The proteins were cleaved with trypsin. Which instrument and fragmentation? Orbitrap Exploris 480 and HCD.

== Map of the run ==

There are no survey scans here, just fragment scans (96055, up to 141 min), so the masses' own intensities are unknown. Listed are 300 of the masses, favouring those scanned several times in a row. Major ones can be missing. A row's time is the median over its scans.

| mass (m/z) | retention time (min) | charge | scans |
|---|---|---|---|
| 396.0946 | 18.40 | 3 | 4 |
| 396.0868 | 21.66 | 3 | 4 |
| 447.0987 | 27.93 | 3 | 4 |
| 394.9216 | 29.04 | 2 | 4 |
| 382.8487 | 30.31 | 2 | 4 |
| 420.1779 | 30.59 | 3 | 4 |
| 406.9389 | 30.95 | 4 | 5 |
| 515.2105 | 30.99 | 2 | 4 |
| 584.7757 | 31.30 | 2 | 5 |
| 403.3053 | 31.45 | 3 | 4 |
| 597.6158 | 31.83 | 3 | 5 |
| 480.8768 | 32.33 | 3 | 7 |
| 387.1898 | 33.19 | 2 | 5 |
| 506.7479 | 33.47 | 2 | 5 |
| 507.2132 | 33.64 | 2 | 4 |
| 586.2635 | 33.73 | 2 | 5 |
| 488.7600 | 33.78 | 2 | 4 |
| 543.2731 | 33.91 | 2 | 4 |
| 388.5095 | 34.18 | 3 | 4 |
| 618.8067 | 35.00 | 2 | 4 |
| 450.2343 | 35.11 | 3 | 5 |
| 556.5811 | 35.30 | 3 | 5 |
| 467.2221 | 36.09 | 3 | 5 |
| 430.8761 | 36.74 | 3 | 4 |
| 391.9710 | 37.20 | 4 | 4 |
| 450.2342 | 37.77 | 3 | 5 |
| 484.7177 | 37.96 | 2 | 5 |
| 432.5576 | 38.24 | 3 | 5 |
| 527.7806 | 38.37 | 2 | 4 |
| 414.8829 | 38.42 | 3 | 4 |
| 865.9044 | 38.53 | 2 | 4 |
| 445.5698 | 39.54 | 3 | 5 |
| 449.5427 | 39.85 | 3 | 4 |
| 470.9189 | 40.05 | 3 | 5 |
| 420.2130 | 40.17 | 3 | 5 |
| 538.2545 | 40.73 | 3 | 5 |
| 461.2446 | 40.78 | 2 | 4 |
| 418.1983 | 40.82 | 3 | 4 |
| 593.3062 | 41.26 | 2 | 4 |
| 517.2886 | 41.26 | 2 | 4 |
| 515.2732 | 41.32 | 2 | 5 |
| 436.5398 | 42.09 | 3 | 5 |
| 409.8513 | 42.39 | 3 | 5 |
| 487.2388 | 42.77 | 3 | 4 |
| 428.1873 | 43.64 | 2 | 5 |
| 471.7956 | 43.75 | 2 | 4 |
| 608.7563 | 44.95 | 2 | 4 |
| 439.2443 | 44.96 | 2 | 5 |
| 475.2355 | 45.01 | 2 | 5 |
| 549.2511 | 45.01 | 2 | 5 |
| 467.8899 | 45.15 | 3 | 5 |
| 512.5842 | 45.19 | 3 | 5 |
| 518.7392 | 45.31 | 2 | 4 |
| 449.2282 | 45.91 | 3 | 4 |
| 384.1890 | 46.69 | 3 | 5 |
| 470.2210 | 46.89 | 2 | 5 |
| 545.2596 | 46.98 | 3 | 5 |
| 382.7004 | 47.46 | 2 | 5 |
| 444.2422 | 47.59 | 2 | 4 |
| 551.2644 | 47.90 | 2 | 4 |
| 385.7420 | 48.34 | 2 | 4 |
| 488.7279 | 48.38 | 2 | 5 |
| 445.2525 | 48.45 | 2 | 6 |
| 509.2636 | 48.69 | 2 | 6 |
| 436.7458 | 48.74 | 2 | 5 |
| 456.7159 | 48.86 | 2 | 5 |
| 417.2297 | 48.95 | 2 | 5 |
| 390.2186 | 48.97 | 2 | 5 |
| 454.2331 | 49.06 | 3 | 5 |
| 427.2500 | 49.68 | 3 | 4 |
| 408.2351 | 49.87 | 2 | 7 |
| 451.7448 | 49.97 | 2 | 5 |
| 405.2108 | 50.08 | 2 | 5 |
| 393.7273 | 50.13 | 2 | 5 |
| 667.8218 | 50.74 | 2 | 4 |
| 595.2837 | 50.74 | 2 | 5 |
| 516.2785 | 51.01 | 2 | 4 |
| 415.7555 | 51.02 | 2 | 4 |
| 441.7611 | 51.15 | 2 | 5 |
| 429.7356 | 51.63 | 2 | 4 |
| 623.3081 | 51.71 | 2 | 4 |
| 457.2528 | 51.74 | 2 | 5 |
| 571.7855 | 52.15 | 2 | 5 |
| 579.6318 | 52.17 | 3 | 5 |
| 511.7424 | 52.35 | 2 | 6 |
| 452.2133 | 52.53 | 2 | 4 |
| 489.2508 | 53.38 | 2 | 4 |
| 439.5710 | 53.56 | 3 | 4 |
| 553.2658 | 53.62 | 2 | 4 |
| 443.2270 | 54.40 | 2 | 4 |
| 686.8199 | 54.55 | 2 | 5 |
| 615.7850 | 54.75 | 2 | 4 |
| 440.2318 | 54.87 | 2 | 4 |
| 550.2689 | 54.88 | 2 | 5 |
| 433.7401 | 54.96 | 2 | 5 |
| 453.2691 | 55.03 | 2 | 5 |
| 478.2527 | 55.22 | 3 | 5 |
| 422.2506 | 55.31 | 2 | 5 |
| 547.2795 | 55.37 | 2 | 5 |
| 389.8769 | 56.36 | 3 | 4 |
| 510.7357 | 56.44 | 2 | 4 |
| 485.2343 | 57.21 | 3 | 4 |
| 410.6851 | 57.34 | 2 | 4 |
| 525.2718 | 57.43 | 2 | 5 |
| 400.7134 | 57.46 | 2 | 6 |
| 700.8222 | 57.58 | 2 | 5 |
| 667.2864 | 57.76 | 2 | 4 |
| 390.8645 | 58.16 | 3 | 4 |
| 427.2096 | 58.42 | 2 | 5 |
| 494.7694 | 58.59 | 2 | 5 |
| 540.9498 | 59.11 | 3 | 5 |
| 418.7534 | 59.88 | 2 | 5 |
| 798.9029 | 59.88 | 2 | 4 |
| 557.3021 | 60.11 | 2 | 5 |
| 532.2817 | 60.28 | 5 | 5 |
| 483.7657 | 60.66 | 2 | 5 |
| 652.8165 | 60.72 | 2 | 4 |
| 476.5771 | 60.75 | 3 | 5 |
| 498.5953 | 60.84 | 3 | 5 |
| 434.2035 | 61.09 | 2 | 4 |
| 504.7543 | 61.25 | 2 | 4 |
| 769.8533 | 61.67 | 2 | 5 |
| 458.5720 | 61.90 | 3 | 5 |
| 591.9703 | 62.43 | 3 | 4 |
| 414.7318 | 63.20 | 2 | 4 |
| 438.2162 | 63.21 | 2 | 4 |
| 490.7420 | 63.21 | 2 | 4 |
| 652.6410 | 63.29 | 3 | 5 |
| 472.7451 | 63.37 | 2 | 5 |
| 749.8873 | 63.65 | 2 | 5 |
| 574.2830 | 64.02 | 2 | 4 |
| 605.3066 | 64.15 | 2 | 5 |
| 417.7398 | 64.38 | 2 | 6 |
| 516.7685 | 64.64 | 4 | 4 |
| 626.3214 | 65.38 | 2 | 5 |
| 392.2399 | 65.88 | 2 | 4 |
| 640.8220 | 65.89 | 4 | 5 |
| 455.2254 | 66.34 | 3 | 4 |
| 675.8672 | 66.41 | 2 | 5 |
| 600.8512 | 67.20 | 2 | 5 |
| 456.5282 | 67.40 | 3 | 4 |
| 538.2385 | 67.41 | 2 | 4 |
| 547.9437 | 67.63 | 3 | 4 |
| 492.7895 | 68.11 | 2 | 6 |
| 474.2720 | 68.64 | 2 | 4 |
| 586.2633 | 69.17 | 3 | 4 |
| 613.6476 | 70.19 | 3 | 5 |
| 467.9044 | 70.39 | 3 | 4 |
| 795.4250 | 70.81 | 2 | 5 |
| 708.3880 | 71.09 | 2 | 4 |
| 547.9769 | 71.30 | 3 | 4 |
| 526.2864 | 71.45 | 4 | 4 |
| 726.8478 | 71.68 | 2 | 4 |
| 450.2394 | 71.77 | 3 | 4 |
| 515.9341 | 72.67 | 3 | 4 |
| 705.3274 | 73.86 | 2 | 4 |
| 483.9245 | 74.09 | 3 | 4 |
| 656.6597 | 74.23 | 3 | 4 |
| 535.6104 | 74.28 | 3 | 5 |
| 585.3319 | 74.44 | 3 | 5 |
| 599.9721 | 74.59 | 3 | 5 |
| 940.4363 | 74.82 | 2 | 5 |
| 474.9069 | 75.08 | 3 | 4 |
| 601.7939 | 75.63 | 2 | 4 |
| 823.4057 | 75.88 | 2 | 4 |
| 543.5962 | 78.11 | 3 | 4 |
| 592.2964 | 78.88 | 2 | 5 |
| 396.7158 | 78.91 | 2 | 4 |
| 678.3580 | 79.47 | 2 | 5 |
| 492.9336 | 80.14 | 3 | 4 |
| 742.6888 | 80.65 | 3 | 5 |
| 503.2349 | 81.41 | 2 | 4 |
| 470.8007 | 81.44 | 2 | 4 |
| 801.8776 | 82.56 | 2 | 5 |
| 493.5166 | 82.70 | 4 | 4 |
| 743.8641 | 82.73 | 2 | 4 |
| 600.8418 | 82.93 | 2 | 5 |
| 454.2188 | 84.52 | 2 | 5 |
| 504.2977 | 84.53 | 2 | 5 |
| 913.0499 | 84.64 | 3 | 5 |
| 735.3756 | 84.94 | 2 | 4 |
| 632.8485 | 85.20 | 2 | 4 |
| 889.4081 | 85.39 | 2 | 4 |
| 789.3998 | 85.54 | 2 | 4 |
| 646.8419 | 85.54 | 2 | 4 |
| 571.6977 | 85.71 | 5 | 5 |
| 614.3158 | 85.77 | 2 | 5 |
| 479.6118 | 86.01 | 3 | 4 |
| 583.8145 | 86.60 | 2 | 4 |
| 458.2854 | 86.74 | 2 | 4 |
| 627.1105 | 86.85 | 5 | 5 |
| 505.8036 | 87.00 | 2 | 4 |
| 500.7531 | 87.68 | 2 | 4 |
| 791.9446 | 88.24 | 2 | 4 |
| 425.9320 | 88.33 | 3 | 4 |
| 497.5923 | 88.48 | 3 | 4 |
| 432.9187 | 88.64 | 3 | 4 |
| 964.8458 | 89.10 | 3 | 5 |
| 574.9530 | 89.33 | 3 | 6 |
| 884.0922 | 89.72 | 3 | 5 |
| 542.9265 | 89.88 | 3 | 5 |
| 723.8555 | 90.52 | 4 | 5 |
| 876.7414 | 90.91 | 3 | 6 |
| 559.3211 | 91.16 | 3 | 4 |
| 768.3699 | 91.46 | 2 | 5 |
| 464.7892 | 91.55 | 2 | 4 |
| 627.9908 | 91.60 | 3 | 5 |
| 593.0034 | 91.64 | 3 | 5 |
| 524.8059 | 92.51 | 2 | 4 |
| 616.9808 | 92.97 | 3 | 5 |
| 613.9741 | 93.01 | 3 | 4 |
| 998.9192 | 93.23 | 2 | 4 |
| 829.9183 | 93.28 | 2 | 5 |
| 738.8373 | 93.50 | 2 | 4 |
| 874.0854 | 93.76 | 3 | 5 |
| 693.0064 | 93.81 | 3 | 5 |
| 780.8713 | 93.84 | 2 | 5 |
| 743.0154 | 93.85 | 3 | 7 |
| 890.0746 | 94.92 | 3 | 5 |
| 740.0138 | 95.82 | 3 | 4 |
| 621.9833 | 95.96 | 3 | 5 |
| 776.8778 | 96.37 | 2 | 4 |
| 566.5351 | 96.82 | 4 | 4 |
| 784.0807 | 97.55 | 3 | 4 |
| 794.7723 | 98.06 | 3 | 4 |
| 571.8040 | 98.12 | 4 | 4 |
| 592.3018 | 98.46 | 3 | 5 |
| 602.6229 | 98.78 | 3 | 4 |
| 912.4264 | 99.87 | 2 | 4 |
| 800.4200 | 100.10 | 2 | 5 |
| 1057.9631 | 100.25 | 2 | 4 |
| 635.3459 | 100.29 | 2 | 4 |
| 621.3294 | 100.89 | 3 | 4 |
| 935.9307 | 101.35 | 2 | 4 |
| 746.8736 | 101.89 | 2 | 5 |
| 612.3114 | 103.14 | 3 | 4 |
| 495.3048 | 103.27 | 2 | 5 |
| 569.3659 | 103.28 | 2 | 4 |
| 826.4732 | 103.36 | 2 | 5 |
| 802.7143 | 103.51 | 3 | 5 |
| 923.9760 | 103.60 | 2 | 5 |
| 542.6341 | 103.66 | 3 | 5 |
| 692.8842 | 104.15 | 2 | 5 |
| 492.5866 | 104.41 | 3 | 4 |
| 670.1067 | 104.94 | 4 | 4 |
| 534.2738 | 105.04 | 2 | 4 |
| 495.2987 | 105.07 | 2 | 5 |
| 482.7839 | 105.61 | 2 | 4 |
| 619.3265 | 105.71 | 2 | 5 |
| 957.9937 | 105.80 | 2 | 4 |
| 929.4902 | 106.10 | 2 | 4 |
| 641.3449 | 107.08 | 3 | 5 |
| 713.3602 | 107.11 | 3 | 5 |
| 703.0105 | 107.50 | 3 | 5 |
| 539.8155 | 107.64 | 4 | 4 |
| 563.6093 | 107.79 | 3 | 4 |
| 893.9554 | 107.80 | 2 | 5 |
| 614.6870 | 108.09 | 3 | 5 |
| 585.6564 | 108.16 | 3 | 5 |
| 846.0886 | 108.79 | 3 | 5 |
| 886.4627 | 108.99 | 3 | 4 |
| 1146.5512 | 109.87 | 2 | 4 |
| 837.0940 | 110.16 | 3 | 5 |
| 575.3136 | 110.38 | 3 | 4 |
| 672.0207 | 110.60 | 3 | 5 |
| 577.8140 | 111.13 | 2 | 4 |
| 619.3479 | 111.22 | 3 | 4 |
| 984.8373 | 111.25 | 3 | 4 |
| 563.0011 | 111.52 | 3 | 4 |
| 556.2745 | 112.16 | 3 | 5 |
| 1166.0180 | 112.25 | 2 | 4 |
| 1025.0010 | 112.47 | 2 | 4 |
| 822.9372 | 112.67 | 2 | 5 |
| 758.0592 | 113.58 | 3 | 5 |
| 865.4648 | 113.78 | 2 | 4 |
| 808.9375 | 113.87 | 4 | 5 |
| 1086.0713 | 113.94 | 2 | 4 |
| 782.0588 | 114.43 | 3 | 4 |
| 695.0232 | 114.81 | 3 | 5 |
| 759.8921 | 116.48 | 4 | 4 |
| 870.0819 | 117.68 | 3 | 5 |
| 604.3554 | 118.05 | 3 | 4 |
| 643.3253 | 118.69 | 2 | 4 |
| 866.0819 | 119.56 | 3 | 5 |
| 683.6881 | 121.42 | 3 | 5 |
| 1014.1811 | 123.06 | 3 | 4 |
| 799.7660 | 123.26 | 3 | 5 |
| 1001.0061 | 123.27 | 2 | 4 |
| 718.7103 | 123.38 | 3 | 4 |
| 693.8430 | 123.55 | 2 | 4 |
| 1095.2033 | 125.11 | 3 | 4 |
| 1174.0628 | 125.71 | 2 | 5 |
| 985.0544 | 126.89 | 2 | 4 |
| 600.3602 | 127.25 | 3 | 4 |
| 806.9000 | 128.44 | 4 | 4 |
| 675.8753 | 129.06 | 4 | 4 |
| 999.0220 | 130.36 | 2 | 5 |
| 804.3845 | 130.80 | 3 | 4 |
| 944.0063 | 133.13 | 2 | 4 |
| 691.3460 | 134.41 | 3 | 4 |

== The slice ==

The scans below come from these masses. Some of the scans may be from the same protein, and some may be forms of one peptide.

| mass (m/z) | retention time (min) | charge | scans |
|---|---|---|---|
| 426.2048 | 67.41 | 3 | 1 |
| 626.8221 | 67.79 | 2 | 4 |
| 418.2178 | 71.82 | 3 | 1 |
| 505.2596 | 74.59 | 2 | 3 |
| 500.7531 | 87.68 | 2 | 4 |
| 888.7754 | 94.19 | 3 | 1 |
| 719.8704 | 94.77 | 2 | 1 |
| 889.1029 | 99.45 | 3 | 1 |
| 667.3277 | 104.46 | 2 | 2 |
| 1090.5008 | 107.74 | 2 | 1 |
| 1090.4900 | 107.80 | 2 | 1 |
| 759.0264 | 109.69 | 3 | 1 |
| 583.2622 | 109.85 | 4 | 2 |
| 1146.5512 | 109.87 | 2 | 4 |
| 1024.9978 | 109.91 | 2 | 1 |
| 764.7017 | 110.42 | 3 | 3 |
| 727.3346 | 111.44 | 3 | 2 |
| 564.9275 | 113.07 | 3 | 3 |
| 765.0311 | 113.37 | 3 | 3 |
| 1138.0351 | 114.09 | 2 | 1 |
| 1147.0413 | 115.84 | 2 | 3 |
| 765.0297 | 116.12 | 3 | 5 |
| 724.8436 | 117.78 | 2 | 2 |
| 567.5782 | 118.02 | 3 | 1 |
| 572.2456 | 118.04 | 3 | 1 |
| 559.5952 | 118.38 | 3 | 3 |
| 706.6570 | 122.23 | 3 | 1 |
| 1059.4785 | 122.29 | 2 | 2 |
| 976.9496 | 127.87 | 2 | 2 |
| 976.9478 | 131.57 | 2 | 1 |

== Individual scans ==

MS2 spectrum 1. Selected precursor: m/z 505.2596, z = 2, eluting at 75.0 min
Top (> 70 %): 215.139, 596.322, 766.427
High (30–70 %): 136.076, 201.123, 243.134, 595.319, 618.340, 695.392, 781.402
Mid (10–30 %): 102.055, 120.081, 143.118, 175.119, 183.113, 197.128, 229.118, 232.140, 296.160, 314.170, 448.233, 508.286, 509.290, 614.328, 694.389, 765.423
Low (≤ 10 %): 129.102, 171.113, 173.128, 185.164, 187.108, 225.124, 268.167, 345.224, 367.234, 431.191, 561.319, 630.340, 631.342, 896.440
Assignment: EVYGIC(+57.02)LR (99%)
Source protein: Mannitol-binding component of ABC transporter (mtlE, Q1MBH6, Rhizobium johnstonii)
Peaks accounted for:
136.076  immonium Y
201.123  a2
781.402  y6
618.340  y5
448.233  y3
175.119  y1
229.118  b2
102.055  a1
561.319  y4
431.191  b4-H2O
Probable co-eluting peptide: ELAVSYLGR, charge 2, m/z 504.28; its peaks: y2 232.140, b2 243.134, b3 314.170, y3 345.224, y4 508.286, y5 595.319, y6 694.389, y7 765.423

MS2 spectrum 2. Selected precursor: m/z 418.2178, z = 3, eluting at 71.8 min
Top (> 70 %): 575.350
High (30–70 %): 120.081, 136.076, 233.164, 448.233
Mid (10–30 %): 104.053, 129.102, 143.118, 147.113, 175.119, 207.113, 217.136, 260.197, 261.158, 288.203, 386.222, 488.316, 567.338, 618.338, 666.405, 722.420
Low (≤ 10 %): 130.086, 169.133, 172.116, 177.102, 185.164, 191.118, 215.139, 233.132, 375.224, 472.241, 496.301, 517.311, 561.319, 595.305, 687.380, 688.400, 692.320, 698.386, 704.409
Against scan 1, this peptide measures about 243.13 Da heavier. Recurring here: scan 1's y1, y3, y4 and y5. Moved by the same mass: scan 1's b2 to 472.241 (b4 here).
Assignment: DKEVYGIC(+57.02)LR (99%)
Source protein: Mannitol-binding component of ABC transporter (mtlE, Q1MBH6, Rhizobium johnstonii)
Peaks accounted for:
448.233  y3
136.076  immonium Y
618.338  y5
175.119  y1
288.203  y2
561.319  y4
472.241  b4
692.320  b6

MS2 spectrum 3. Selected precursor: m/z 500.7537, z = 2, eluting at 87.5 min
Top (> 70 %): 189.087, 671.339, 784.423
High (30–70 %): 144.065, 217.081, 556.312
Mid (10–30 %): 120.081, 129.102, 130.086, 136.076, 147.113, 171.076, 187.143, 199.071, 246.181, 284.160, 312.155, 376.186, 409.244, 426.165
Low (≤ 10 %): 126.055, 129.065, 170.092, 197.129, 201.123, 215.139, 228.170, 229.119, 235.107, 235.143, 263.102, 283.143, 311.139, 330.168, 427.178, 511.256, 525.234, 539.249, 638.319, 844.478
Assignment: DTLDFYVK (99%)
Source protein: Mannitol-binding component of ABC transporter (mtlE, Q1MBH6, Rhizobium johnstonii)
Peaks accounted for:
189.087  a2
671.339  y5
784.423  y6
217.081  b2
556.312  y4
147.113  y1
246.181  y2
426.165  internal DFY
376.186  internal LDF
199.071  b2-H2O
409.244  y3
187.143  internal TL-CO
129.102  y1-H2O
120.081  immonium F
312.155  b3-H2O
130.086  y1-NH3
136.076  immonium Y
263.102  internal DF
539.249  internal LDFY
311.139  internal FY
197.129  internal TL-H2O
229.119  internal LD
525.234  internal DFYV
427.178  b4-H2O
201.123  internal LD-CO
228.170  y2-H2O
235.107  internal DF-CO
215.139  internal TL
330.168  b3
283.143  internal FY-CO

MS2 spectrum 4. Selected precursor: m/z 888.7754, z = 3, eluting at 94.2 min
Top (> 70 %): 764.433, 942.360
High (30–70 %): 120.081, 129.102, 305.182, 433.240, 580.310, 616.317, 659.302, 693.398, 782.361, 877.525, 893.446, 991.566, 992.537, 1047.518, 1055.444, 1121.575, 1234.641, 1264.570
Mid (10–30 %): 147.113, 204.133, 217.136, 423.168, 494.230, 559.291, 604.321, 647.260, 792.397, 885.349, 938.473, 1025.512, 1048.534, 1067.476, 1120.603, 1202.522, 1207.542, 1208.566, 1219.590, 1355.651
Assignment: LMKDAGPPGASSNGFNENLALFQTGK (99%)
Source protein: Mannitol-binding component of ABC transporter (mtlE, Q1MBH6, Rhizobium johnstonii)
Peaks accounted for:
764.433  y7
580.310  y5
693.398  y6
129.102  y1-H2O
1234.641  y11
991.566  y9
305.182  y3
433.240  y4
877.525  y8
120.081  immonium F
616.317  b6
204.133  y2
1120.603  y10
1025.512  b11
792.397  b8-H2O
938.473  b10
147.113  y1
217.136  a2
1208.566  b13-H2O
559.291  b5

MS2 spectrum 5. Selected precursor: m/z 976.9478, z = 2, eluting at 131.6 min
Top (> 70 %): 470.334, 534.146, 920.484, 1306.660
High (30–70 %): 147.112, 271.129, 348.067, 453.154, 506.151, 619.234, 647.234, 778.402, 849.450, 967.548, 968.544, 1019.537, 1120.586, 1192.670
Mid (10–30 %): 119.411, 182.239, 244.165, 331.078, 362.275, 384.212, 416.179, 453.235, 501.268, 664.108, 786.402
Assignment: C(+39.99)GM(+15.99)WIDATVAASFVSNPK (75%)
Source protein: Mannitol-binding component of ABC transporter (mtlE, Q1MBH6, Rhizobium johnstonii), if the peptide is right
Peaks accounted for:
534.146  b4
1306.660  y13
920.484  y9
778.402  y7
1120.586  y11
849.450  y8
1019.537  y10
619.234  a5
348.067  b3
147.112  y1
647.234  b5
506.151  a4
501.268  y10-H2O++
244.165  y2

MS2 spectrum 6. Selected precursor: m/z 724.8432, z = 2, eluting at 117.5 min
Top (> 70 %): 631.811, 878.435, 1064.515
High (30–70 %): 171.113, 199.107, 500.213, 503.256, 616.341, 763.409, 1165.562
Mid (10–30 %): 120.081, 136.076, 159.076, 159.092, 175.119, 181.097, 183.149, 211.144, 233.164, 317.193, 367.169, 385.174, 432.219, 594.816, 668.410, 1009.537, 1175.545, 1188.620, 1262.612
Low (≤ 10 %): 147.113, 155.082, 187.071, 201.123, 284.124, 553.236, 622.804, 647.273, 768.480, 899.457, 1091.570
Assignment: DAPTWDFIADAAR (99%)
Source protein: Mannitol-binding component of ABC transporter (mtlE, Q1MBH6, Rhizobium johnstonii)
Peaks accounted for:
878.435  y8
1064.515  y9
631.811  y11++
763.409  y7
199.107  internal PT
1165.562  y10
503.256  y5
616.341  y6
171.113  internal PT-CO
500.213  internal PTWD
317.193  y3
120.081  immonium F
159.092  immonium W
159.076  a2
1262.612  y11
432.219  y4
175.119  y1
385.174  b4
181.097  internal PT-H2O
187.071  b2
553.236  b5-H2O
284.124  b3
622.804  y11-H2O++

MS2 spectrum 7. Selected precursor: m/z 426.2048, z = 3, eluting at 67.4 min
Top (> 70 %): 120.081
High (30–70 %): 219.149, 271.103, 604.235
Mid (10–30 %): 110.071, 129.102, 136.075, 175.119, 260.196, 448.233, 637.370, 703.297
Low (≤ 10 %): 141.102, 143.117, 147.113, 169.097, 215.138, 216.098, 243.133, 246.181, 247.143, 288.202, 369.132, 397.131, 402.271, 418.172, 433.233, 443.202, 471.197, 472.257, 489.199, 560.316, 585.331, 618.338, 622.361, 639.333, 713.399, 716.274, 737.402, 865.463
Assignment: DKEVYGIC(+57.02)LR with an aluminium ion in place of three protons (+23.958 Da) (unlocalised) (40%)
Source protein: Mannitol-binding component of ABC transporter (mtlE, Q1MBH6, Rhizobium johnstonii), if the peptide is right
Peaks accounted for:
448.233  y3
136.075  immonium Y
175.119  y1
288.202  y2
369.132  a3
397.131  b3
618.338  y5

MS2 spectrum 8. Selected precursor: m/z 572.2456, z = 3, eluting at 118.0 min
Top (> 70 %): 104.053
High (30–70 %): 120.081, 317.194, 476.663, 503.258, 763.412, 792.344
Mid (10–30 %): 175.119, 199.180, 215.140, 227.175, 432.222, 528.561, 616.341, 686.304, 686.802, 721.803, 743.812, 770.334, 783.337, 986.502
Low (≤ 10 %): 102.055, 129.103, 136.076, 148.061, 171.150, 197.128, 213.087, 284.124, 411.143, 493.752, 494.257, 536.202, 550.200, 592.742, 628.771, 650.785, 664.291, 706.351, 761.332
Against scan 6, this peptide measures about 266.04 Da heavier. Shared peaks include scan 6's y1, y3, y4, y5, y6 and y7.
Assignment: MPDAPTWDFIADAAR + a calcium ion in place of two protons (+37.947 Da) (site open) (90%)
Source protein: Mannitol-binding component of ABC transporter (mtlE, Q1MBH6, Rhizobium johnstonii)
Peaks accounted for:
104.053  immonium M
503.258  y5
792.344  y14++
317.194  y3
763.412  y7
120.081  immonium F
616.341  y6
175.119  y1
432.222  y4
743.812  y13++
783.337  y14-H2O++
686.802  y12++ isotope
686.304  y12++
213.087  internal PD
650.785  y11++
284.124  internal PDA

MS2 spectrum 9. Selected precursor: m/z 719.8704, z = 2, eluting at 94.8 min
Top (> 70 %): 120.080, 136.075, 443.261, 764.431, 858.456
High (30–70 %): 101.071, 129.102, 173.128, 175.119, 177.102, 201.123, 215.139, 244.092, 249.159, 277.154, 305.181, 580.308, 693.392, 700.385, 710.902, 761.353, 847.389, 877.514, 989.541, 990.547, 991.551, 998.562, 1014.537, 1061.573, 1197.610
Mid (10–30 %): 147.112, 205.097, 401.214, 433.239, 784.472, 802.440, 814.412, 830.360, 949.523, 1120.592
Against scan 4, the neutral mass is about 1225.58 Da lighter. Shared peaks include that scan's y3, y4, y5, y6, y7, y8, y9 and y10.
Assignment: GFNENLALFQTGK (99%)
Source protein: Mannitol-binding component of ABC transporter (mtlE, Q1MBH6, Rhizobium johnstonii)
Peaks accounted for:
764.431  y7
120.080  immonium F
177.102  a2
580.308  y5
991.551  y9
693.392  y6
877.514  y8
129.102  y1-H2O
305.181  y3
101.071  immonium Q
147.112  y1
433.239  y4
205.097  b2
1120.592  y10

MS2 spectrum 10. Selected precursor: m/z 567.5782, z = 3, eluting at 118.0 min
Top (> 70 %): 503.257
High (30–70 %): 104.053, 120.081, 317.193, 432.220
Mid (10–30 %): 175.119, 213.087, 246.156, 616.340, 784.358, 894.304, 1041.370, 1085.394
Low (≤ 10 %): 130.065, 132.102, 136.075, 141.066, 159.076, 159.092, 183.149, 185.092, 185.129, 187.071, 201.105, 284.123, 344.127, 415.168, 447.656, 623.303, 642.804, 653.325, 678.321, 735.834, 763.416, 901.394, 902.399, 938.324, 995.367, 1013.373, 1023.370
Relative to scan 8, the neutral mass is about 14.00 Da lighter. Recurring here: that scan's y1, y3, y4, y5, y6 and y7.
Assignment: MPDAPTWDFIADAAR and an aluminium ion in place of three protons (+23.958 Da), position not fixed by the fragments (90%)
Source protein: Mannitol-binding component of ABC transporter (mtlE, Q1MBH6, Rhizobium johnstonii)
Peaks accounted for:
503.257  y5
104.053  immonium M
120.081  immonium F
317.193  y3
432.220  y4
175.119  y1
616.340  y6
1085.394  b9
246.156  y2
213.087  internal PD
763.416  y7
938.324  b8
284.123  internal PDA
187.071  internal DA
159.076  internal DA-CO
902.399  y8
159.092  immonium W
344.127  b3
415.168  b4
201.105  a2
185.092  internal PD-CO
185.129  internal IA

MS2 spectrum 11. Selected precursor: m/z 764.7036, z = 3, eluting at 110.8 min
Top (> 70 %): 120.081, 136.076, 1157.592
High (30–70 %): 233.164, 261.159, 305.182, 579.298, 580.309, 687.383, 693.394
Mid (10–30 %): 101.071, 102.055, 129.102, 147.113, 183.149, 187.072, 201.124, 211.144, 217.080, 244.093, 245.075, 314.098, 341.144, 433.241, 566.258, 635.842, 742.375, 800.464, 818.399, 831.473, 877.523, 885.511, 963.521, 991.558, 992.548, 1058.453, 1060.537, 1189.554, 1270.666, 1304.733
Relative to scan 4, this peptide measures about 372.22 Da lighter. The peaks in common include scan 4's y1, y3, y4, y5, y6, y8 and y9. Moved by the same mass: that scan's b5 to 187.072 (b2 here), b10 to 566.258 (b7 here).
Assignment: DAGPPGASSNGFNENLALFQTGK (99%)
Source protein: Mannitol-binding component of ABC transporter (mtlE, Q1MBH6, Rhizobium johnstonii)
Peaks accounted for:
120.081  immonium F
693.394  y6
580.309  y5
305.182  y3
244.093  b3
147.113  y1
129.102  y1-H2O
991.558  y9
566.258  b7
433.241  y4
187.072  b2
877.523  y8
341.144  b4
1058.453  b12
101.071  immonium Q
102.055  immonium E

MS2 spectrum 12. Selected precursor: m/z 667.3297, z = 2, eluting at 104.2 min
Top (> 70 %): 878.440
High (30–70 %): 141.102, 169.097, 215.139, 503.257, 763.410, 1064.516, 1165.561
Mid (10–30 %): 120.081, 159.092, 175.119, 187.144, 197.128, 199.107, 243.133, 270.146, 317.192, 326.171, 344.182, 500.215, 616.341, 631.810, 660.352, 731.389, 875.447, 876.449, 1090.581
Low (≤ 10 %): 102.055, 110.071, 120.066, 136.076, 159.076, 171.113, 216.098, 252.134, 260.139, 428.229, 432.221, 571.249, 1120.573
Against scan 6, this peptide measures about 115.03 Da lighter. Shared peaks include scan 6's y4, y5, y6, y7, y8, y9, y10 and y11++. Shifted by that mass: that scan's b3 to 169.097 (b2 here), b4 to 270.146 (b3 here).
Assignment: APTWDFIADAAR (99%)
Source protein: Mannitol-binding component of ABC transporter (mtlE, Q1MBH6, Rhizobium johnstonii)
Peaks accounted for:
878.440  y8
1064.516  y9
1165.561  y10
763.410  y7
141.102  a2
169.097  b2
503.257  y5
616.341  y6
270.146  b3
317.192  y3
120.081  immonium F
631.810  y11++
199.107  internal PT
159.092  immonium W
175.119  y1
500.215  internal PTWD
571.249  b5
171.113  internal PT-CO
432.221  y4
252.134  b3-H2O

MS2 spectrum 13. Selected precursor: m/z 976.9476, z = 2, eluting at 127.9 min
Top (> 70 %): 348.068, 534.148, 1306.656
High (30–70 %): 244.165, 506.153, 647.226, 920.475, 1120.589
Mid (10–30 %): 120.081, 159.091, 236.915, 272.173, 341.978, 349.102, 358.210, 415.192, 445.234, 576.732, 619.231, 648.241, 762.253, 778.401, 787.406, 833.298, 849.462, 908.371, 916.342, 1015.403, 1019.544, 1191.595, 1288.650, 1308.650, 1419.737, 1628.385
Assignment: C(+39.99)GM(+15.99)WIDATVAASFVSNPK (75%)
Source protein: Mannitol-binding component of ABC transporter (mtlE, Q1MBH6, Rhizobium johnstonii), if the peptide is right
Peaks accounted for:
1306.656  y13
534.148  b4
348.068  b3
920.475  y9
647.226  b5
1120.589  y11
244.165  y2
159.091  immonium W
1019.544  y10
849.462  y8
778.401  y7
358.210  y3
1015.403  b9-H2O
120.081  immonium F
1288.650  y13-H2O
762.253  b6
916.342  b8-H2O
415.192  internal WID
833.298  b7
1419.737  y14
619.231  a5
445.234  y4

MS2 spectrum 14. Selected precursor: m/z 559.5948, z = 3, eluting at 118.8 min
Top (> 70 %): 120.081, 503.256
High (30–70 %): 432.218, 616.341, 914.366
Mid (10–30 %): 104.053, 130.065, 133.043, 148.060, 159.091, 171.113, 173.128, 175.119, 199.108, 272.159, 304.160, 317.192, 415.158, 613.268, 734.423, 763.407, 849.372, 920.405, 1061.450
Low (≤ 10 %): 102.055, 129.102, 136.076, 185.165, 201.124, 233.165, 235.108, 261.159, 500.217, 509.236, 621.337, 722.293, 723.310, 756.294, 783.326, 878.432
Against scan 10, the neutral mass is about 23.95 Da lighter. Shared peaks include scan 10's b4, y1, y3, y4, y5, y6 and y7. Moved by the same mass: that scan's b8 to 914.366, b9 to 1061.450, y8 to 878.432.
Assignment: MPDAPTWDFIADAAR (99%)
Source protein: Mannitol-binding component of ABC transporter (mtlE, Q1MBH6, Rhizobium johnstonii)
Peaks accounted for:
503.256  y5
120.081  immonium F
914.366  b8
616.341  y6
432.218  y4
317.192  y3
159.091  immonium W
763.407  y7
175.119  y1
613.268  b6
1061.450  b9
104.053  immonium M
171.113  internal PT-CO
199.108  internal PT
415.158  b4
233.165  internal FI-CO
878.432  y8
261.159  internal FI

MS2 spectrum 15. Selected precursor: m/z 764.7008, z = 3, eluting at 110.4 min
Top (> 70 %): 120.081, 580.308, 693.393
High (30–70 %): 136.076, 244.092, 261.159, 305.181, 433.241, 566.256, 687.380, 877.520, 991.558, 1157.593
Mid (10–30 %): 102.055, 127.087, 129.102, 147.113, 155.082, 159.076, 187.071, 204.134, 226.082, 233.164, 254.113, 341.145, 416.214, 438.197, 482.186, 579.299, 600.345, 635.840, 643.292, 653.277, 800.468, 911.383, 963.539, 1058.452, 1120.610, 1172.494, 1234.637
Same precursor as scan 11 and at about the same time. The peaks in common include scan 11's b12, y1, y3, y4, y5, y6, y8 and y9.
Assignment: DAGPPGASSNGFNENLALFQTGK (99%)
Source protein: Mannitol-binding component of ABC transporter (mtlE, Q1MBH6, Rhizobium johnstonii)
Peaks accounted for:
693.393  y6
120.081  immonium F
580.308  y5
244.092  b3
305.181  y3
991.558  y9
261.159  internal LF
566.256  b7
877.520  y8
433.241  y4
341.145  b4
204.134  y2
187.071  b2
911.383  b11
1058.452  b12
233.164  internal LF-CO
159.076  a2
1234.637  y11
438.197  b5
129.102  y1-H2O
147.113  y1
155.082  internal GP
226.082  b3-H2O
416.214  y4-NH3
127.087  internal GP-CO
1172.494  b13
102.055  immonium E

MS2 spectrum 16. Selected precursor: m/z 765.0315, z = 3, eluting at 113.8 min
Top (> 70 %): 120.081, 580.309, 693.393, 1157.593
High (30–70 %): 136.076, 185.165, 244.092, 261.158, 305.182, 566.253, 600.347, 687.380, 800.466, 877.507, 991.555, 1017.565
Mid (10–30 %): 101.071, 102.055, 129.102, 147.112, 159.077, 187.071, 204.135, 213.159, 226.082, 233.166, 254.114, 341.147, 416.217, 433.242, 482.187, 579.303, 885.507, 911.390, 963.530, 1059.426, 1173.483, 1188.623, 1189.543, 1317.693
Relative to scan 11, this peptide measures about 0.98 Da heavier. Recurring here: scan 11's b7, y1, y3, y4, y5, y6, y8 and y9. Shifted by that mass: scan 11's b12 to 1059.426.
Assignment: DAGPPGASSN(+0.98)GFNENLALFQTGK (60%) / DAGPPGASSNGFN(+0.98)ENLALFQTGK (20%) / DAGPPGASSNGFNENLALFQTGK via the M+1 peak (10%)
Source protein: Mannitol-binding component of ABC transporter (mtlE, Q1MBH6, Rhizobium johnstonii)
Peaks accounted for (best match):
580.309  y5
693.393  y6
120.081  immonium F
305.182  y3
261.158  internal LF
877.507  y8
566.253  b7
244.092  b3
991.555  y9
341.147  b4
433.242  y4
102.055  immonium E
233.166  internal LF-CO
129.102  y1-H2O
187.071  b2
147.112  y1
1059.426  b12
1173.483  b13
226.082  b3-H2O
159.077  a2
101.071  immonium Q
416.217  y4-NH3
204.135  y2

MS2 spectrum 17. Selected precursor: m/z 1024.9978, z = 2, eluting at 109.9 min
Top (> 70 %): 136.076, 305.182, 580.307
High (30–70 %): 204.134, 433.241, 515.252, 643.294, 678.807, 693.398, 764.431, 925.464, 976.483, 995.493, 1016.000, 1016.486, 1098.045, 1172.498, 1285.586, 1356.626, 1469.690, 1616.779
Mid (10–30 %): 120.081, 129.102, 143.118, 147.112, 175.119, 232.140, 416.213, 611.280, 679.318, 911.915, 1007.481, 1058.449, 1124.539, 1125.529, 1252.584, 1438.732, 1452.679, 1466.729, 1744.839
Compared with scan 15, the neutral mass is about 243.10 Da lighter. Shared peaks include that scan's y1, y2, y3, y4, y5 and y6.
Assignment: PPGASSNGFNENLALFQTGK (99%)
Source protein: Mannitol-binding component of ABC transporter (mtlE, Q1MBH6, Rhizobium johnstonii)
Peaks accounted for:
580.307  y5
305.182  y3
1016.486  p-NH3++
433.241  y4
1356.626  b14
693.398  y6
1469.690  b15
204.134  y2
764.431  y7
1016.000  p-H2O++
976.483  y19++
1172.498  b12
1616.779  b16
1285.586  b13
129.102  y1-H2O
1744.839  b17
416.213  y4-NH3
1058.449  b11
120.081  immonium F
1452.679  b15-NH3
147.112  y1
1438.732  y13
611.280  b7

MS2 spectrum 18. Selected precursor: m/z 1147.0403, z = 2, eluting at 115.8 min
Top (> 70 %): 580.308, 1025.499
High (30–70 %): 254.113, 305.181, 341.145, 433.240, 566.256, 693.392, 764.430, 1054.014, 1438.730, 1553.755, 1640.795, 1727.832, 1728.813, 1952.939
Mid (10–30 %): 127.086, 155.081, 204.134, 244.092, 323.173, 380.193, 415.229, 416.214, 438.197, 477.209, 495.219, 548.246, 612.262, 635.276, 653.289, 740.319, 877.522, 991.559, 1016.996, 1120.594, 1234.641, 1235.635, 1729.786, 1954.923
Relative to scan 11, this peptide measures about 0.98 Da heavier. The peaks in common include scan 11's b3, b4, b7, y3, y4, y5, y6 and y9.
Assignment: DAGPPGASSN(+0.98)GFNENLALFQTGK (99%)
Source protein: Mannitol-binding component of ABC transporter (mtlE, Q1MBH6, Rhizobium johnstonii)
Peaks accounted for:
1025.499  y20++
580.308  y5
566.256  b7
693.392  y6
764.430  y7
305.181  y3
433.240  y4
1727.832  y16
1553.755  y14
1054.014  y21++
341.145  b4
1438.730  y13
1640.795  y15
1952.939  y19
438.197  b5
204.134  y2
653.289  b8
991.559  y9
1235.635  y11 isotope
1234.641  y11
548.246  b7-H2O
244.092  b3
495.219  b6
127.086  internal GP-CO
416.214  y4-NH3
1120.594  y10
323.173  internal AGPP
740.319  b9
415.229  y4-H2O
477.209  b6-H2O
155.081  internal GP
635.276  b8-H2O

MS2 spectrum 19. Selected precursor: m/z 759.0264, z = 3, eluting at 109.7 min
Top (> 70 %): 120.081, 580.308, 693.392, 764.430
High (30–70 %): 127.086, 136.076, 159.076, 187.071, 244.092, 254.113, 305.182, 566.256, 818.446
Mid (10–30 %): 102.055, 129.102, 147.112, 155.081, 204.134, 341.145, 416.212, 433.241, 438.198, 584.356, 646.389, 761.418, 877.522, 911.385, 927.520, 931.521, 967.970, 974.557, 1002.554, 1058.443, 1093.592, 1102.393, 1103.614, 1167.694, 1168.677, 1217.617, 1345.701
Assignment: DAGPPGASSNGFN(-17.03)ENLALFQTGK (35%) / DAGPPGASSNGFNEN(-17.03)LALFQTGK (35%)
The site of the modification is ambiguous.
Source protein: Mannitol-binding component of ABC transporter (mtlE, Q1MBH6, Rhizobium johnstonii), if the peptide is right
Peaks accounted for (best match):
120.081  immonium F
693.392  y6
764.430  y7
580.308  y5
305.182  y3
244.092  b3
127.086  internal GP-CO
187.071  b2
159.076  a2
566.256  b7
155.081  internal GP
341.145  b4
204.134  y2
1217.617  y11
911.385  b11
433.241  y4
967.970  y19++
129.102  y1-H2O
147.112  y1
438.198  b5
102.055  immonium E
1058.443  b12
416.212  y4-NH3

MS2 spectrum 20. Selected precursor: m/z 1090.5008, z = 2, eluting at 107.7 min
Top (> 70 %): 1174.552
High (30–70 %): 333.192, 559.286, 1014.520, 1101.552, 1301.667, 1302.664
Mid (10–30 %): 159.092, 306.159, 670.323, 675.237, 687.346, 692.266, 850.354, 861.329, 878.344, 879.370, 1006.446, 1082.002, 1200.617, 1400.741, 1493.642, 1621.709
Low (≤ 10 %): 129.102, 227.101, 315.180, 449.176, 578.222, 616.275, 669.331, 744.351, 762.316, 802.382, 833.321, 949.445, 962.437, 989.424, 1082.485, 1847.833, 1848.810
Assignment: WFDENWKPQFDQPEWK (99%)
Source protein: Mannitol-binding component of ABC transporter (mtlE, Q1MBH6, Rhizobium johnstonii)
Peaks accounted for:
1174.552  y9
1302.664  y10
559.286  y4
333.192  y2
159.092  immonium W
878.344  b6
670.323  y5-NH3
687.346  y5
1006.446  b7
692.266  b5
1493.642  b11
861.329  b6-NH3
1082.002  p-NH3++
850.354  a6
306.159  a2
1621.709  b12
675.237  b5-NH3
989.424  b7-NH3
802.382  y6
1847.833  b14
315.180  y2-H2O
449.176  b3
227.101  internal PE
129.102  y1-H2O
669.331  y5-H2O
578.222  b4
616.275  b9++
949.445  y7
Probable co-eluting peptide: SMMTTDLVTVSPEATVAEAAR, charge 2, m/z 1090.54; its peaks: y10 1014.520, y11 1101.552, y12 1200.617, y13 1301.667, y14 1400.741

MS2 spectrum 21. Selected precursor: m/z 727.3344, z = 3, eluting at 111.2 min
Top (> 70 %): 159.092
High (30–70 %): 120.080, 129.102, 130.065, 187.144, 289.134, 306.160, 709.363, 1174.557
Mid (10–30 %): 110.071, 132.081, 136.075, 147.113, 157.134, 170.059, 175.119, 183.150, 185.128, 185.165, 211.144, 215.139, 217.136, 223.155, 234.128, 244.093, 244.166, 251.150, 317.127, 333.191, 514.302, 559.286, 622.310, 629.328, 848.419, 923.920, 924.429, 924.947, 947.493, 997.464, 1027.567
Same neutral mass as scan 20, in a different charge state, but 3 min later. Recurring here: that scan's y2, y4 and y9.
Assignment: WFDENWKPQFDQPEWK (90%)
Source protein: Mannitol-binding component of ABC transporter (mtlE, Q1MBH6, Rhizobium johnstonii)
Peaks accounted for:
159.092  immonium W
1174.557  y9
129.102  y1-H2O
306.160  a2
120.080  immonium F
924.429  y14++ isotope
333.191  y2
147.113  y1
559.286  y4
923.920  y14++
997.464  y15++

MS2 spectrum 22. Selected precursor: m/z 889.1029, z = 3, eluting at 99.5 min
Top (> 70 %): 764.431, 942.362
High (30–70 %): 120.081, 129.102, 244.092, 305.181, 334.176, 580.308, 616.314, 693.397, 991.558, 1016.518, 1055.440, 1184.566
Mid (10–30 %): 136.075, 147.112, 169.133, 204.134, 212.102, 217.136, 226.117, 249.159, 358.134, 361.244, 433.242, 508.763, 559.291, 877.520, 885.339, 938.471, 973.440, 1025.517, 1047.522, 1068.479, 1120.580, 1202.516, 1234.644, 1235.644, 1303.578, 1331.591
Compared with scan 4, the neutral mass is about 0.98 Da heavier. The peaks in common include scan 4's y4, y5, y6, y7, y8, y9, y10 and y11.
Assignment: LMKDAGPPGASSN(+0.98)GFNENLALFQTGK (85%)
Source protein: Mannitol-binding component of ABC transporter (mtlE, Q1MBH6, Rhizobium johnstonii)
Peaks accounted for:
764.431  y7
580.308  y5
693.397  y6
129.102  y1-H2O
120.081  immonium F
305.181  y3
991.558  y9
244.092  internal NE
616.314  b6
877.520  y8
938.471  b10
204.134  y2
433.242  y4
1120.580  y10
1235.644  y11 isotope
147.112  y1
358.134  internal NEN
217.136  a2
1234.644  y11
1025.517  b11
226.117  internal AGP
559.291  b5

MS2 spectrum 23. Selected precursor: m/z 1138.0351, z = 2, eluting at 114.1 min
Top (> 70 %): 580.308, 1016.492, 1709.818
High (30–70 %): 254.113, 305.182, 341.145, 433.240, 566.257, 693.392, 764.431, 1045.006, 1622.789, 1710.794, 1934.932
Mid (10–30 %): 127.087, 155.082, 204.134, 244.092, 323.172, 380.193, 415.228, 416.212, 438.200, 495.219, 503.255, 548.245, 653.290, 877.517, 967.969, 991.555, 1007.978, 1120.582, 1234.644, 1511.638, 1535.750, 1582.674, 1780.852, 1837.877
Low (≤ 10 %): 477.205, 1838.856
Relative to scan 15, this peptide measures about 17.02 Da lighter. The peaks in common include that scan's y2, y3, y4, y5, y6, y8, y9 and y11.
Assignment: DAGPPGASSN(-17.03)GFNENLALFQTGK (65%)
Source protein: Mannitol-binding component of ABC transporter (mtlE, Q1MBH6, Rhizobium johnstonii), if the peptide is right
Peaks accounted for:
1016.492  y20++
580.308  y5
1709.818  y16
693.392  y6
566.257  b7
1934.932  y19
764.431  y7
305.182  y3
433.240  y4
1045.006  y21++
341.145  b4
1622.789  y15
204.134  y2
991.555  y9
438.200  b5
244.092  b3
653.290  b8
1837.877  y18
877.517  y8
1535.750  y14
495.219  b6
127.087  internal GP-CO
1780.852  y17
155.082  internal GP
415.228  y4-H2O
548.245  b7-H2O
1007.978  y20-NH3++
416.212  y4-NH3
1511.638  b16
1582.674  b17
1234.644  y11
323.172  internal AGPP
967.969  y19++
477.205  b6-H2O

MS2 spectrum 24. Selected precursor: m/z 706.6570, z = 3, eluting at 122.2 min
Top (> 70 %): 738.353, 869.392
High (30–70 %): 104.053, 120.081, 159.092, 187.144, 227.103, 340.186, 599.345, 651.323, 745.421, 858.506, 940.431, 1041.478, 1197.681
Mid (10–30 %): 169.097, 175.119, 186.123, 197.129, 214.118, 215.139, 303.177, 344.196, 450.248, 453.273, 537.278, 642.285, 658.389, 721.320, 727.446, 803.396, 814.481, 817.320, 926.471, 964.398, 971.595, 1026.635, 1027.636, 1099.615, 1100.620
Assignment: AGWGENMAFLTAMSNSFGAR (99%)
Source protein: Mannitol-binding component of ABC transporter (mtlE, Q1MBH6, Rhizobium johnstonii)
Peaks accounted for:
738.353  y7
869.392  y8
120.081  immonium F
159.092  immonium W
940.431  y9
104.053  immonium M
651.323  y6
1041.478  y10
964.398  b9
537.278  y5
175.119  y1
450.248  y4
303.177  y3
721.320  y7-NH3
Probable co-eluting peptide: TLPELLSAIDAIR, charge 2, m/z 706.41; its peaks: b2 215.139, y6 658.389, y7 745.421, y8 858.506, y9 971.595, y11 1197.681

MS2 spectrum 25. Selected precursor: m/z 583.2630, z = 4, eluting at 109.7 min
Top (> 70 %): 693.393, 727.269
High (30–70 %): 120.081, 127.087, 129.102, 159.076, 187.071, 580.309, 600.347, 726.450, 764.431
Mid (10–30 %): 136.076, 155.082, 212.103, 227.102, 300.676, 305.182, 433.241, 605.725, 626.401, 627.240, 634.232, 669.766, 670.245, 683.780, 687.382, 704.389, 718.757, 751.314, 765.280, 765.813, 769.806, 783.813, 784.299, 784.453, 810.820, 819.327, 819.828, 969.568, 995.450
Assignment: DAGPPGASSNGFNENLALFQTGK with a calcium ion in place of two protons (+37.947 Da); the site is not settled (40%)
Source protein: Mannitol-binding component of ABC transporter (mtlE, Q1MBH6, Rhizobium johnstonii), if the peptide is right
Peaks accounted for:
693.393  y6
159.076  a2
580.309  y5
764.431  y7
187.071  b2
120.081  immonium F
129.102  y1-H2O
305.182  y3
995.450  y19++
433.241  y4

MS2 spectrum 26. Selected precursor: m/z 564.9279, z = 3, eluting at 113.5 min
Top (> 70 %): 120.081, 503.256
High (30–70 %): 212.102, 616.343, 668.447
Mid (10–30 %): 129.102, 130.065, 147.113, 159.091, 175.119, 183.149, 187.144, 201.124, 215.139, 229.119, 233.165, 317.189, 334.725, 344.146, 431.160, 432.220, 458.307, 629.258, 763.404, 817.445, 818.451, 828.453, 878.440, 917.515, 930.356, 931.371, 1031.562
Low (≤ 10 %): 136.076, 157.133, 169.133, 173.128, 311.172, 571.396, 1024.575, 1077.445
Compared with scan 14, the neutral mass is about 16.00 Da heavier. Recurring here: scan 14's y1, y3, y4, y5, y6, y7 and y8. Moved by the same mass: that scan's b4 to 431.160, b6 to 629.258, b8 to 930.356, b9 to 1077.445.
Assignment: M(+15.99)PDAPTWDFIADAAR (99%)
Source protein: Mannitol-binding component of ABC transporter (mtlE, Q1MBH6, Rhizobium johnstonii)
Peaks accounted for:
120.081  immonium F
503.256  y5
616.343  y6
930.356  b8
159.091  immonium W
432.220  y4
175.119  y1
317.189  y3
629.258  b6
763.404  y7
431.160  b4
878.440  y8
1077.445  b9
Probable co-eluting peptide: LDDILKEPVPLALVR, charge 3, m/z 564.34; its peaks: b2 229.119, b3 344.146, y4 458.307, y5 571.396, y6 668.447

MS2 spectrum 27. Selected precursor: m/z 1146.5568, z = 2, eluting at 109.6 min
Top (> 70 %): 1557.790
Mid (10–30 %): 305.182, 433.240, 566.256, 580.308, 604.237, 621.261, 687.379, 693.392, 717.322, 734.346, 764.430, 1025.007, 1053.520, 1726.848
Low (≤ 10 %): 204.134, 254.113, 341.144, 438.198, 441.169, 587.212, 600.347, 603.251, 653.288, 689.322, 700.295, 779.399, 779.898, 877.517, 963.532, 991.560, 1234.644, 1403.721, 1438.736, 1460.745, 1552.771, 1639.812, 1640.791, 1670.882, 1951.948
The same neutral mass as scan 11, at another charge. Shared peaks include that scan's b4, b7, y3, y4, y5, y6, y8 and y9.
Assignment: DAGPPGASSNGFNENLALFQTGK (90%)
Source protein: Mannitol-binding component of ABC transporter (mtlE, Q1MBH6, Rhizobium johnstonii)
Peaks accounted for:
1025.007  y20++
580.308  y5
693.392  y6
764.430  y7
1726.848  y16
305.182  y3
433.240  y4
566.256  b7
1053.520  y21++
1951.948  y19
1438.736  y13
341.144  b4
1639.812  y15
1234.644  y11
204.134  y2
1552.771  y14
991.560  y9
438.198  b5
877.517  y8
653.288  b8
Probable co-eluting peptide: SANANYLPGPDDIYISPSQIR, charge 2, m/z 1146.07; its peaks: y5 600.347, b6 621.261, y6 687.379, b7 734.346, y8 963.532, y12 1403.721, y13 1460.745, y14 1557.790, y15 1670.882

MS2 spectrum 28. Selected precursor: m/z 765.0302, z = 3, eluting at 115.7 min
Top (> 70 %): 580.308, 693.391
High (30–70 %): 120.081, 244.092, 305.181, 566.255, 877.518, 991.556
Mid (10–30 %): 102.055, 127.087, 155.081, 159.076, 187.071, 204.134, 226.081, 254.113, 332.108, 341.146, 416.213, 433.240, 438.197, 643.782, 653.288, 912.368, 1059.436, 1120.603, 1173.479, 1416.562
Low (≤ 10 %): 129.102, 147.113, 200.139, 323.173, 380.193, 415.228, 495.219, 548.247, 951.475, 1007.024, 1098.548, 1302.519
The same neutral mass as scan 18, at another charge and at about the same time. Shared peaks include scan 18's b8, y2, y3, y4, y5, y6, y9 and y10.
Assignment: DAGPPGASSN(+0.98)GFNENLALFQTGK (95%)
Source protein: Mannitol-binding component of ABC transporter (mtlE, Q1MBH6, Rhizobium johnstonii)
Peaks accounted for:
693.391  y6
580.308  y5
120.081  immonium F
305.181  y3
566.255  b7
991.556  y9
244.092  b3
877.518  y8
433.240  y4
341.146  b4
204.134  y2
1059.436  b12
187.071  b2
438.197  b5
1173.479  b13
159.076  a2
653.288  b8
102.055  immonium E
912.368  b11
226.081  b3-H2O
127.087  internal GP-CO
1416.562  b15
155.081  internal GP
1120.603  y10
416.213  y4-NH3
495.219  b6
129.102  y1-H2O
415.228  y4-H2O
548.247  b7-H2O
147.113  y1
1302.519  b14
323.173  internal AGPP

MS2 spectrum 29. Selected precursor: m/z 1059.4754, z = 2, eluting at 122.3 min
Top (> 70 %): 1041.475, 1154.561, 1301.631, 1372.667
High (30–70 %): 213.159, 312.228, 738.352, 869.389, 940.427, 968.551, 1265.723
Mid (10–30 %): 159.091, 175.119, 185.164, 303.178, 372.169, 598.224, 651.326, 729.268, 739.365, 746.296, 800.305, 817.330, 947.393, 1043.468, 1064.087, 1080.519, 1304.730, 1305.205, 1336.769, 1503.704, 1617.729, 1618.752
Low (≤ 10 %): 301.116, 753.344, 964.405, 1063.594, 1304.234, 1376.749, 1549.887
The same neutral mass as scan 24, at another charge and at about the same time. Shared peaks include that scan's b9, y1, y3, y6, y7, y8, y9 and y10.
Assignment: AGWGENMAFLTAMSNSFGAR (99%)
Source protein: Mannitol-binding component of ABC transporter (mtlE, Q1MBH6, Rhizobium johnstonii)
Peaks accounted for:
1041.475  y10
1301.631  y12
1154.561  y11
1372.667  y13
940.427  y9
869.389  y8
738.352  y7
159.091  immonium W
1503.704  y14
598.224  b6-NH3
1617.729  y15
746.296  b7
175.119  y1
729.268  b7-NH3
800.305  b8-NH3
817.330  b8
372.169  b4
303.178  y3
651.326  y6
964.405  b9
301.116  internal GEN

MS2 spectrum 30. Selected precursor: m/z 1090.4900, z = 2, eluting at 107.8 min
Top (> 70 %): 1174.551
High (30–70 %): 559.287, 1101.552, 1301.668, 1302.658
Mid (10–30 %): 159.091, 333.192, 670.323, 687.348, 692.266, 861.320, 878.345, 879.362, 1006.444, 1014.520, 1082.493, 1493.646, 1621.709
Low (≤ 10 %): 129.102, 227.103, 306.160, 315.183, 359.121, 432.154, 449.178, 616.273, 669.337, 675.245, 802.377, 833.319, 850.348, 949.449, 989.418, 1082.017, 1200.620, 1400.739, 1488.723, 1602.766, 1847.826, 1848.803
The same neutral mass as scan 21, in a different charge state, but 3 min earlier. Shared peaks include that scan's y2, y4 and y9.
Assignment: WFDENWKPQFDQPEWK (90%)
Source protein: Mannitol-binding component of ABC transporter (mtlE, Q1MBH6, Rhizobium johnstonii)
Peaks accounted for:
1174.551  y9
559.287  y4
1302.658  y10
333.192  y2
670.323  y5-NH3
687.348  y5
878.345  b6
159.091  immonium W
1493.646  b11
692.266  b5
1006.444  b7
1621.709  b12
861.320  b6-NH3
306.160  a2
850.348  a6
1847.826  b14
1488.723  y11
802.377  y6
616.273  b9++
949.449  y7
675.245  b5-NH3
129.102  y1-H2O
989.418  b7-NH3
227.103  internal PE
669.337  y5-H2O
315.183  y2-H2O
449.178  b3
359.121  internal DEN
1602.766  y12
Probable co-eluting peptide: SMMTTDLVTVSPEATVAEAAR, charge 2, m/z 1090.54; its peaks: y10 1014.520, y11 1101.552, y12 1200.620, y13 1301.668, y14 1400.739

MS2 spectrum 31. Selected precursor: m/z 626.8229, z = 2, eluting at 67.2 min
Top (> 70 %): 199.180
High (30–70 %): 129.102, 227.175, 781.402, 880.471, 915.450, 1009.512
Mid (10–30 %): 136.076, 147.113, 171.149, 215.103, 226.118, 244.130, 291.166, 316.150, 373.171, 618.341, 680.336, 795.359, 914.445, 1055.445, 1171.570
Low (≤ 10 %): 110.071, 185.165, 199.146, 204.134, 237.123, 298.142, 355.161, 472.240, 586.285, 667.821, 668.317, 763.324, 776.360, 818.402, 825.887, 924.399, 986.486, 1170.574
Relative to scan 1, the neutral mass is about 243.13 Da heavier. Shared peaks include that scan's y5 and y6. Shifted by that mass: scan 1's b2 to 472.240 (b4 here).
Assignment: DKEVYGIC(+57.02)LR (90%)
Source protein: Mannitol-binding component of ABC transporter (mtlE, Q1MBH6, Rhizobium johnstonii)
Peaks accounted for:
781.402  y6
1009.512  y8
880.471  y7
618.341  y5
136.076  immonium Y
373.171  b3
226.118  b2-H2O
244.130  b2
472.240  b4
355.161  b3-H2O

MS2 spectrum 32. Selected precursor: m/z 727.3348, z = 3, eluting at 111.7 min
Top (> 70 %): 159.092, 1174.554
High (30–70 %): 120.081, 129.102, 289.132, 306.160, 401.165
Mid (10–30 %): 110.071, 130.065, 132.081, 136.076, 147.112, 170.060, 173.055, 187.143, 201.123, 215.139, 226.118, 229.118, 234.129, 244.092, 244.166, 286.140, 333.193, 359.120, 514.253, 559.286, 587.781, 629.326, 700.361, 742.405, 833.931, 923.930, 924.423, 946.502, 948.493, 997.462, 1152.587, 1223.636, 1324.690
Same precursor as scan 21 and at about the same time. The peaks in common include scan 21's y1, y2, y4, y9, y14++ and y15++.
Assignment: WFDENWKPQFDQPEWK (90%)
Source protein: Mannitol-binding component of ABC transporter (mtlE, Q1MBH6, Rhizobium johnstonii)
Peaks accounted for:
159.092  immonium W
1174.554  y9
129.102  y1-H2O
306.160  a2
120.081  immonium F
924.423  b14++
147.112  y1
333.193  y2
559.286  y4
923.930  y14++
997.462  y15++
359.120  internal DEN
587.781  y9++
226.118  internal PQ
244.092  internal EN
Probable co-eluting peptide: GDIDIASALTASDLATFQDKK, charge 3, m/z 727.37; its peaks: b2 173.055, b3 286.140, b4 401.165, b5 514.253, y10 1152.587, y11 1223.636

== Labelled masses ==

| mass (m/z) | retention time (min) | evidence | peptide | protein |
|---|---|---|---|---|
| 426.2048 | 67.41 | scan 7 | DKEVYGIC(+57.02)LR + an aluminium ion in place of three protons (+23.958 Da) (site open) (only a guess) | mtlE, if the peptide is right |
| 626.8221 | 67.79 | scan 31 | DKEVYGIC(+57.02)LR | mtlE |
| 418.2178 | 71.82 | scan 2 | DKEVYGIC(+57.02)LR | mtlE |
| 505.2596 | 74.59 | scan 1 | EVYGIC(+57.02)LR | mtlE |
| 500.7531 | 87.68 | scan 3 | DTLDFYVK | mtlE |
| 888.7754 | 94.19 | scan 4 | LMKDAGPPGASSNGFNENLALFQTGK | mtlE |
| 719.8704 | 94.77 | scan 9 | GFNENLALFQTGK | mtlE |
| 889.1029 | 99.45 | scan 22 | LMKDAGPPGASSN(+0.98)GFNENLALFQTGK | mtlE |
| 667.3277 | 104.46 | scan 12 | APTWDFIADAAR | mtlE |
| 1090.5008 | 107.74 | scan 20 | WFDENWKPQFDQPEWK | mtlE |
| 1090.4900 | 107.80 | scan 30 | WFDENWKPQFDQPEWK | mtlE |
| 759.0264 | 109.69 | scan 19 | DAGPPGASSNGFN(-17.03)ENLALFQTGK (only a guess) | mtlE, if the peptide is right |
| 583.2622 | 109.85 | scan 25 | DAGPPGASSNGFNENLALFQTGK with a calcium ion in place of two protons (+37.947 Da) (unlocalised) (only a guess) | mtlE, if the peptide is right |
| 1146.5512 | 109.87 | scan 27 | DAGPPGASSNGFNENLALFQTGK | mtlE |
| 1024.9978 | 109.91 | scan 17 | PPGASSNGFNENLALFQTGK | mtlE |
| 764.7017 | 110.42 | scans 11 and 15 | DAGPPGASSNGFNENLALFQTGK | mtlE |
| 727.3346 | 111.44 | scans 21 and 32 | WFDENWKPQFDQPEWK | mtlE |
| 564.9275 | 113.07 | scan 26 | M(+15.99)PDAPTWDFIADAAR | mtlE |
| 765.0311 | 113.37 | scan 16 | DAGPPGASSN(+0.98)GFNENLALFQTGK (modification uncertain) | mtlE |
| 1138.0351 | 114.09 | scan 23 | DAGPPGASSN(-17.03)GFNENLALFQTGK (uncertain) | mtlE, if the peptide is right |
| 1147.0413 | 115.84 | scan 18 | DAGPPGASSN(+0.98)GFNENLALFQTGK | mtlE |
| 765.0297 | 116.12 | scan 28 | DAGPPGASSN(+0.98)GFNENLALFQTGK | mtlE |
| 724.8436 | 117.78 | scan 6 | DAPTWDFIADAAR | mtlE |
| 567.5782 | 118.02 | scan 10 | MPDAPTWDFIADAAR with an aluminium ion in place of three protons (+23.958 Da); the site is not settled | mtlE |
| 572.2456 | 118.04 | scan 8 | MPDAPTWDFIADAAR plus a calcium ion in place of two protons (+37.947 Da), site not determined | mtlE |
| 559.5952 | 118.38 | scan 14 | MPDAPTWDFIADAAR | mtlE |
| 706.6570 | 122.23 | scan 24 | AGWGENMAFLTAMSNSFGAR | mtlE |
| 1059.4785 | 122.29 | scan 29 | AGWGENMAFLTAMSNSFGAR | mtlE |
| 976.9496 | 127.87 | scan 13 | C(+39.99)GM(+15.99)WIDATVAASFVSNPK (uncertain) | mtlE, if the peptide is right |
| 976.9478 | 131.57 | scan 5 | C(+39.99)GM(+15.99)WIDATVAASFVSNPK (uncertain) | mtlE, if the peptide is right |

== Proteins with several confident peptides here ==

- Scans 1, 2, 3, 4, 6, 8, 9, 10, 11, 12, 14, 15, 16, 17, 18, 20, 21, 22, 24, 26, 27, 28, 29, 30, 31 and 32: 12 peptides of Mannitol-binding component of ABC transporter (mtlE, Q1MBH6, Rhizobium johnstonii). These scans cover residues 153-167, 173-182 and 185-254 of its 436 residues. Scans 5, 7, 13, 19, 23 and 25 may belong here too.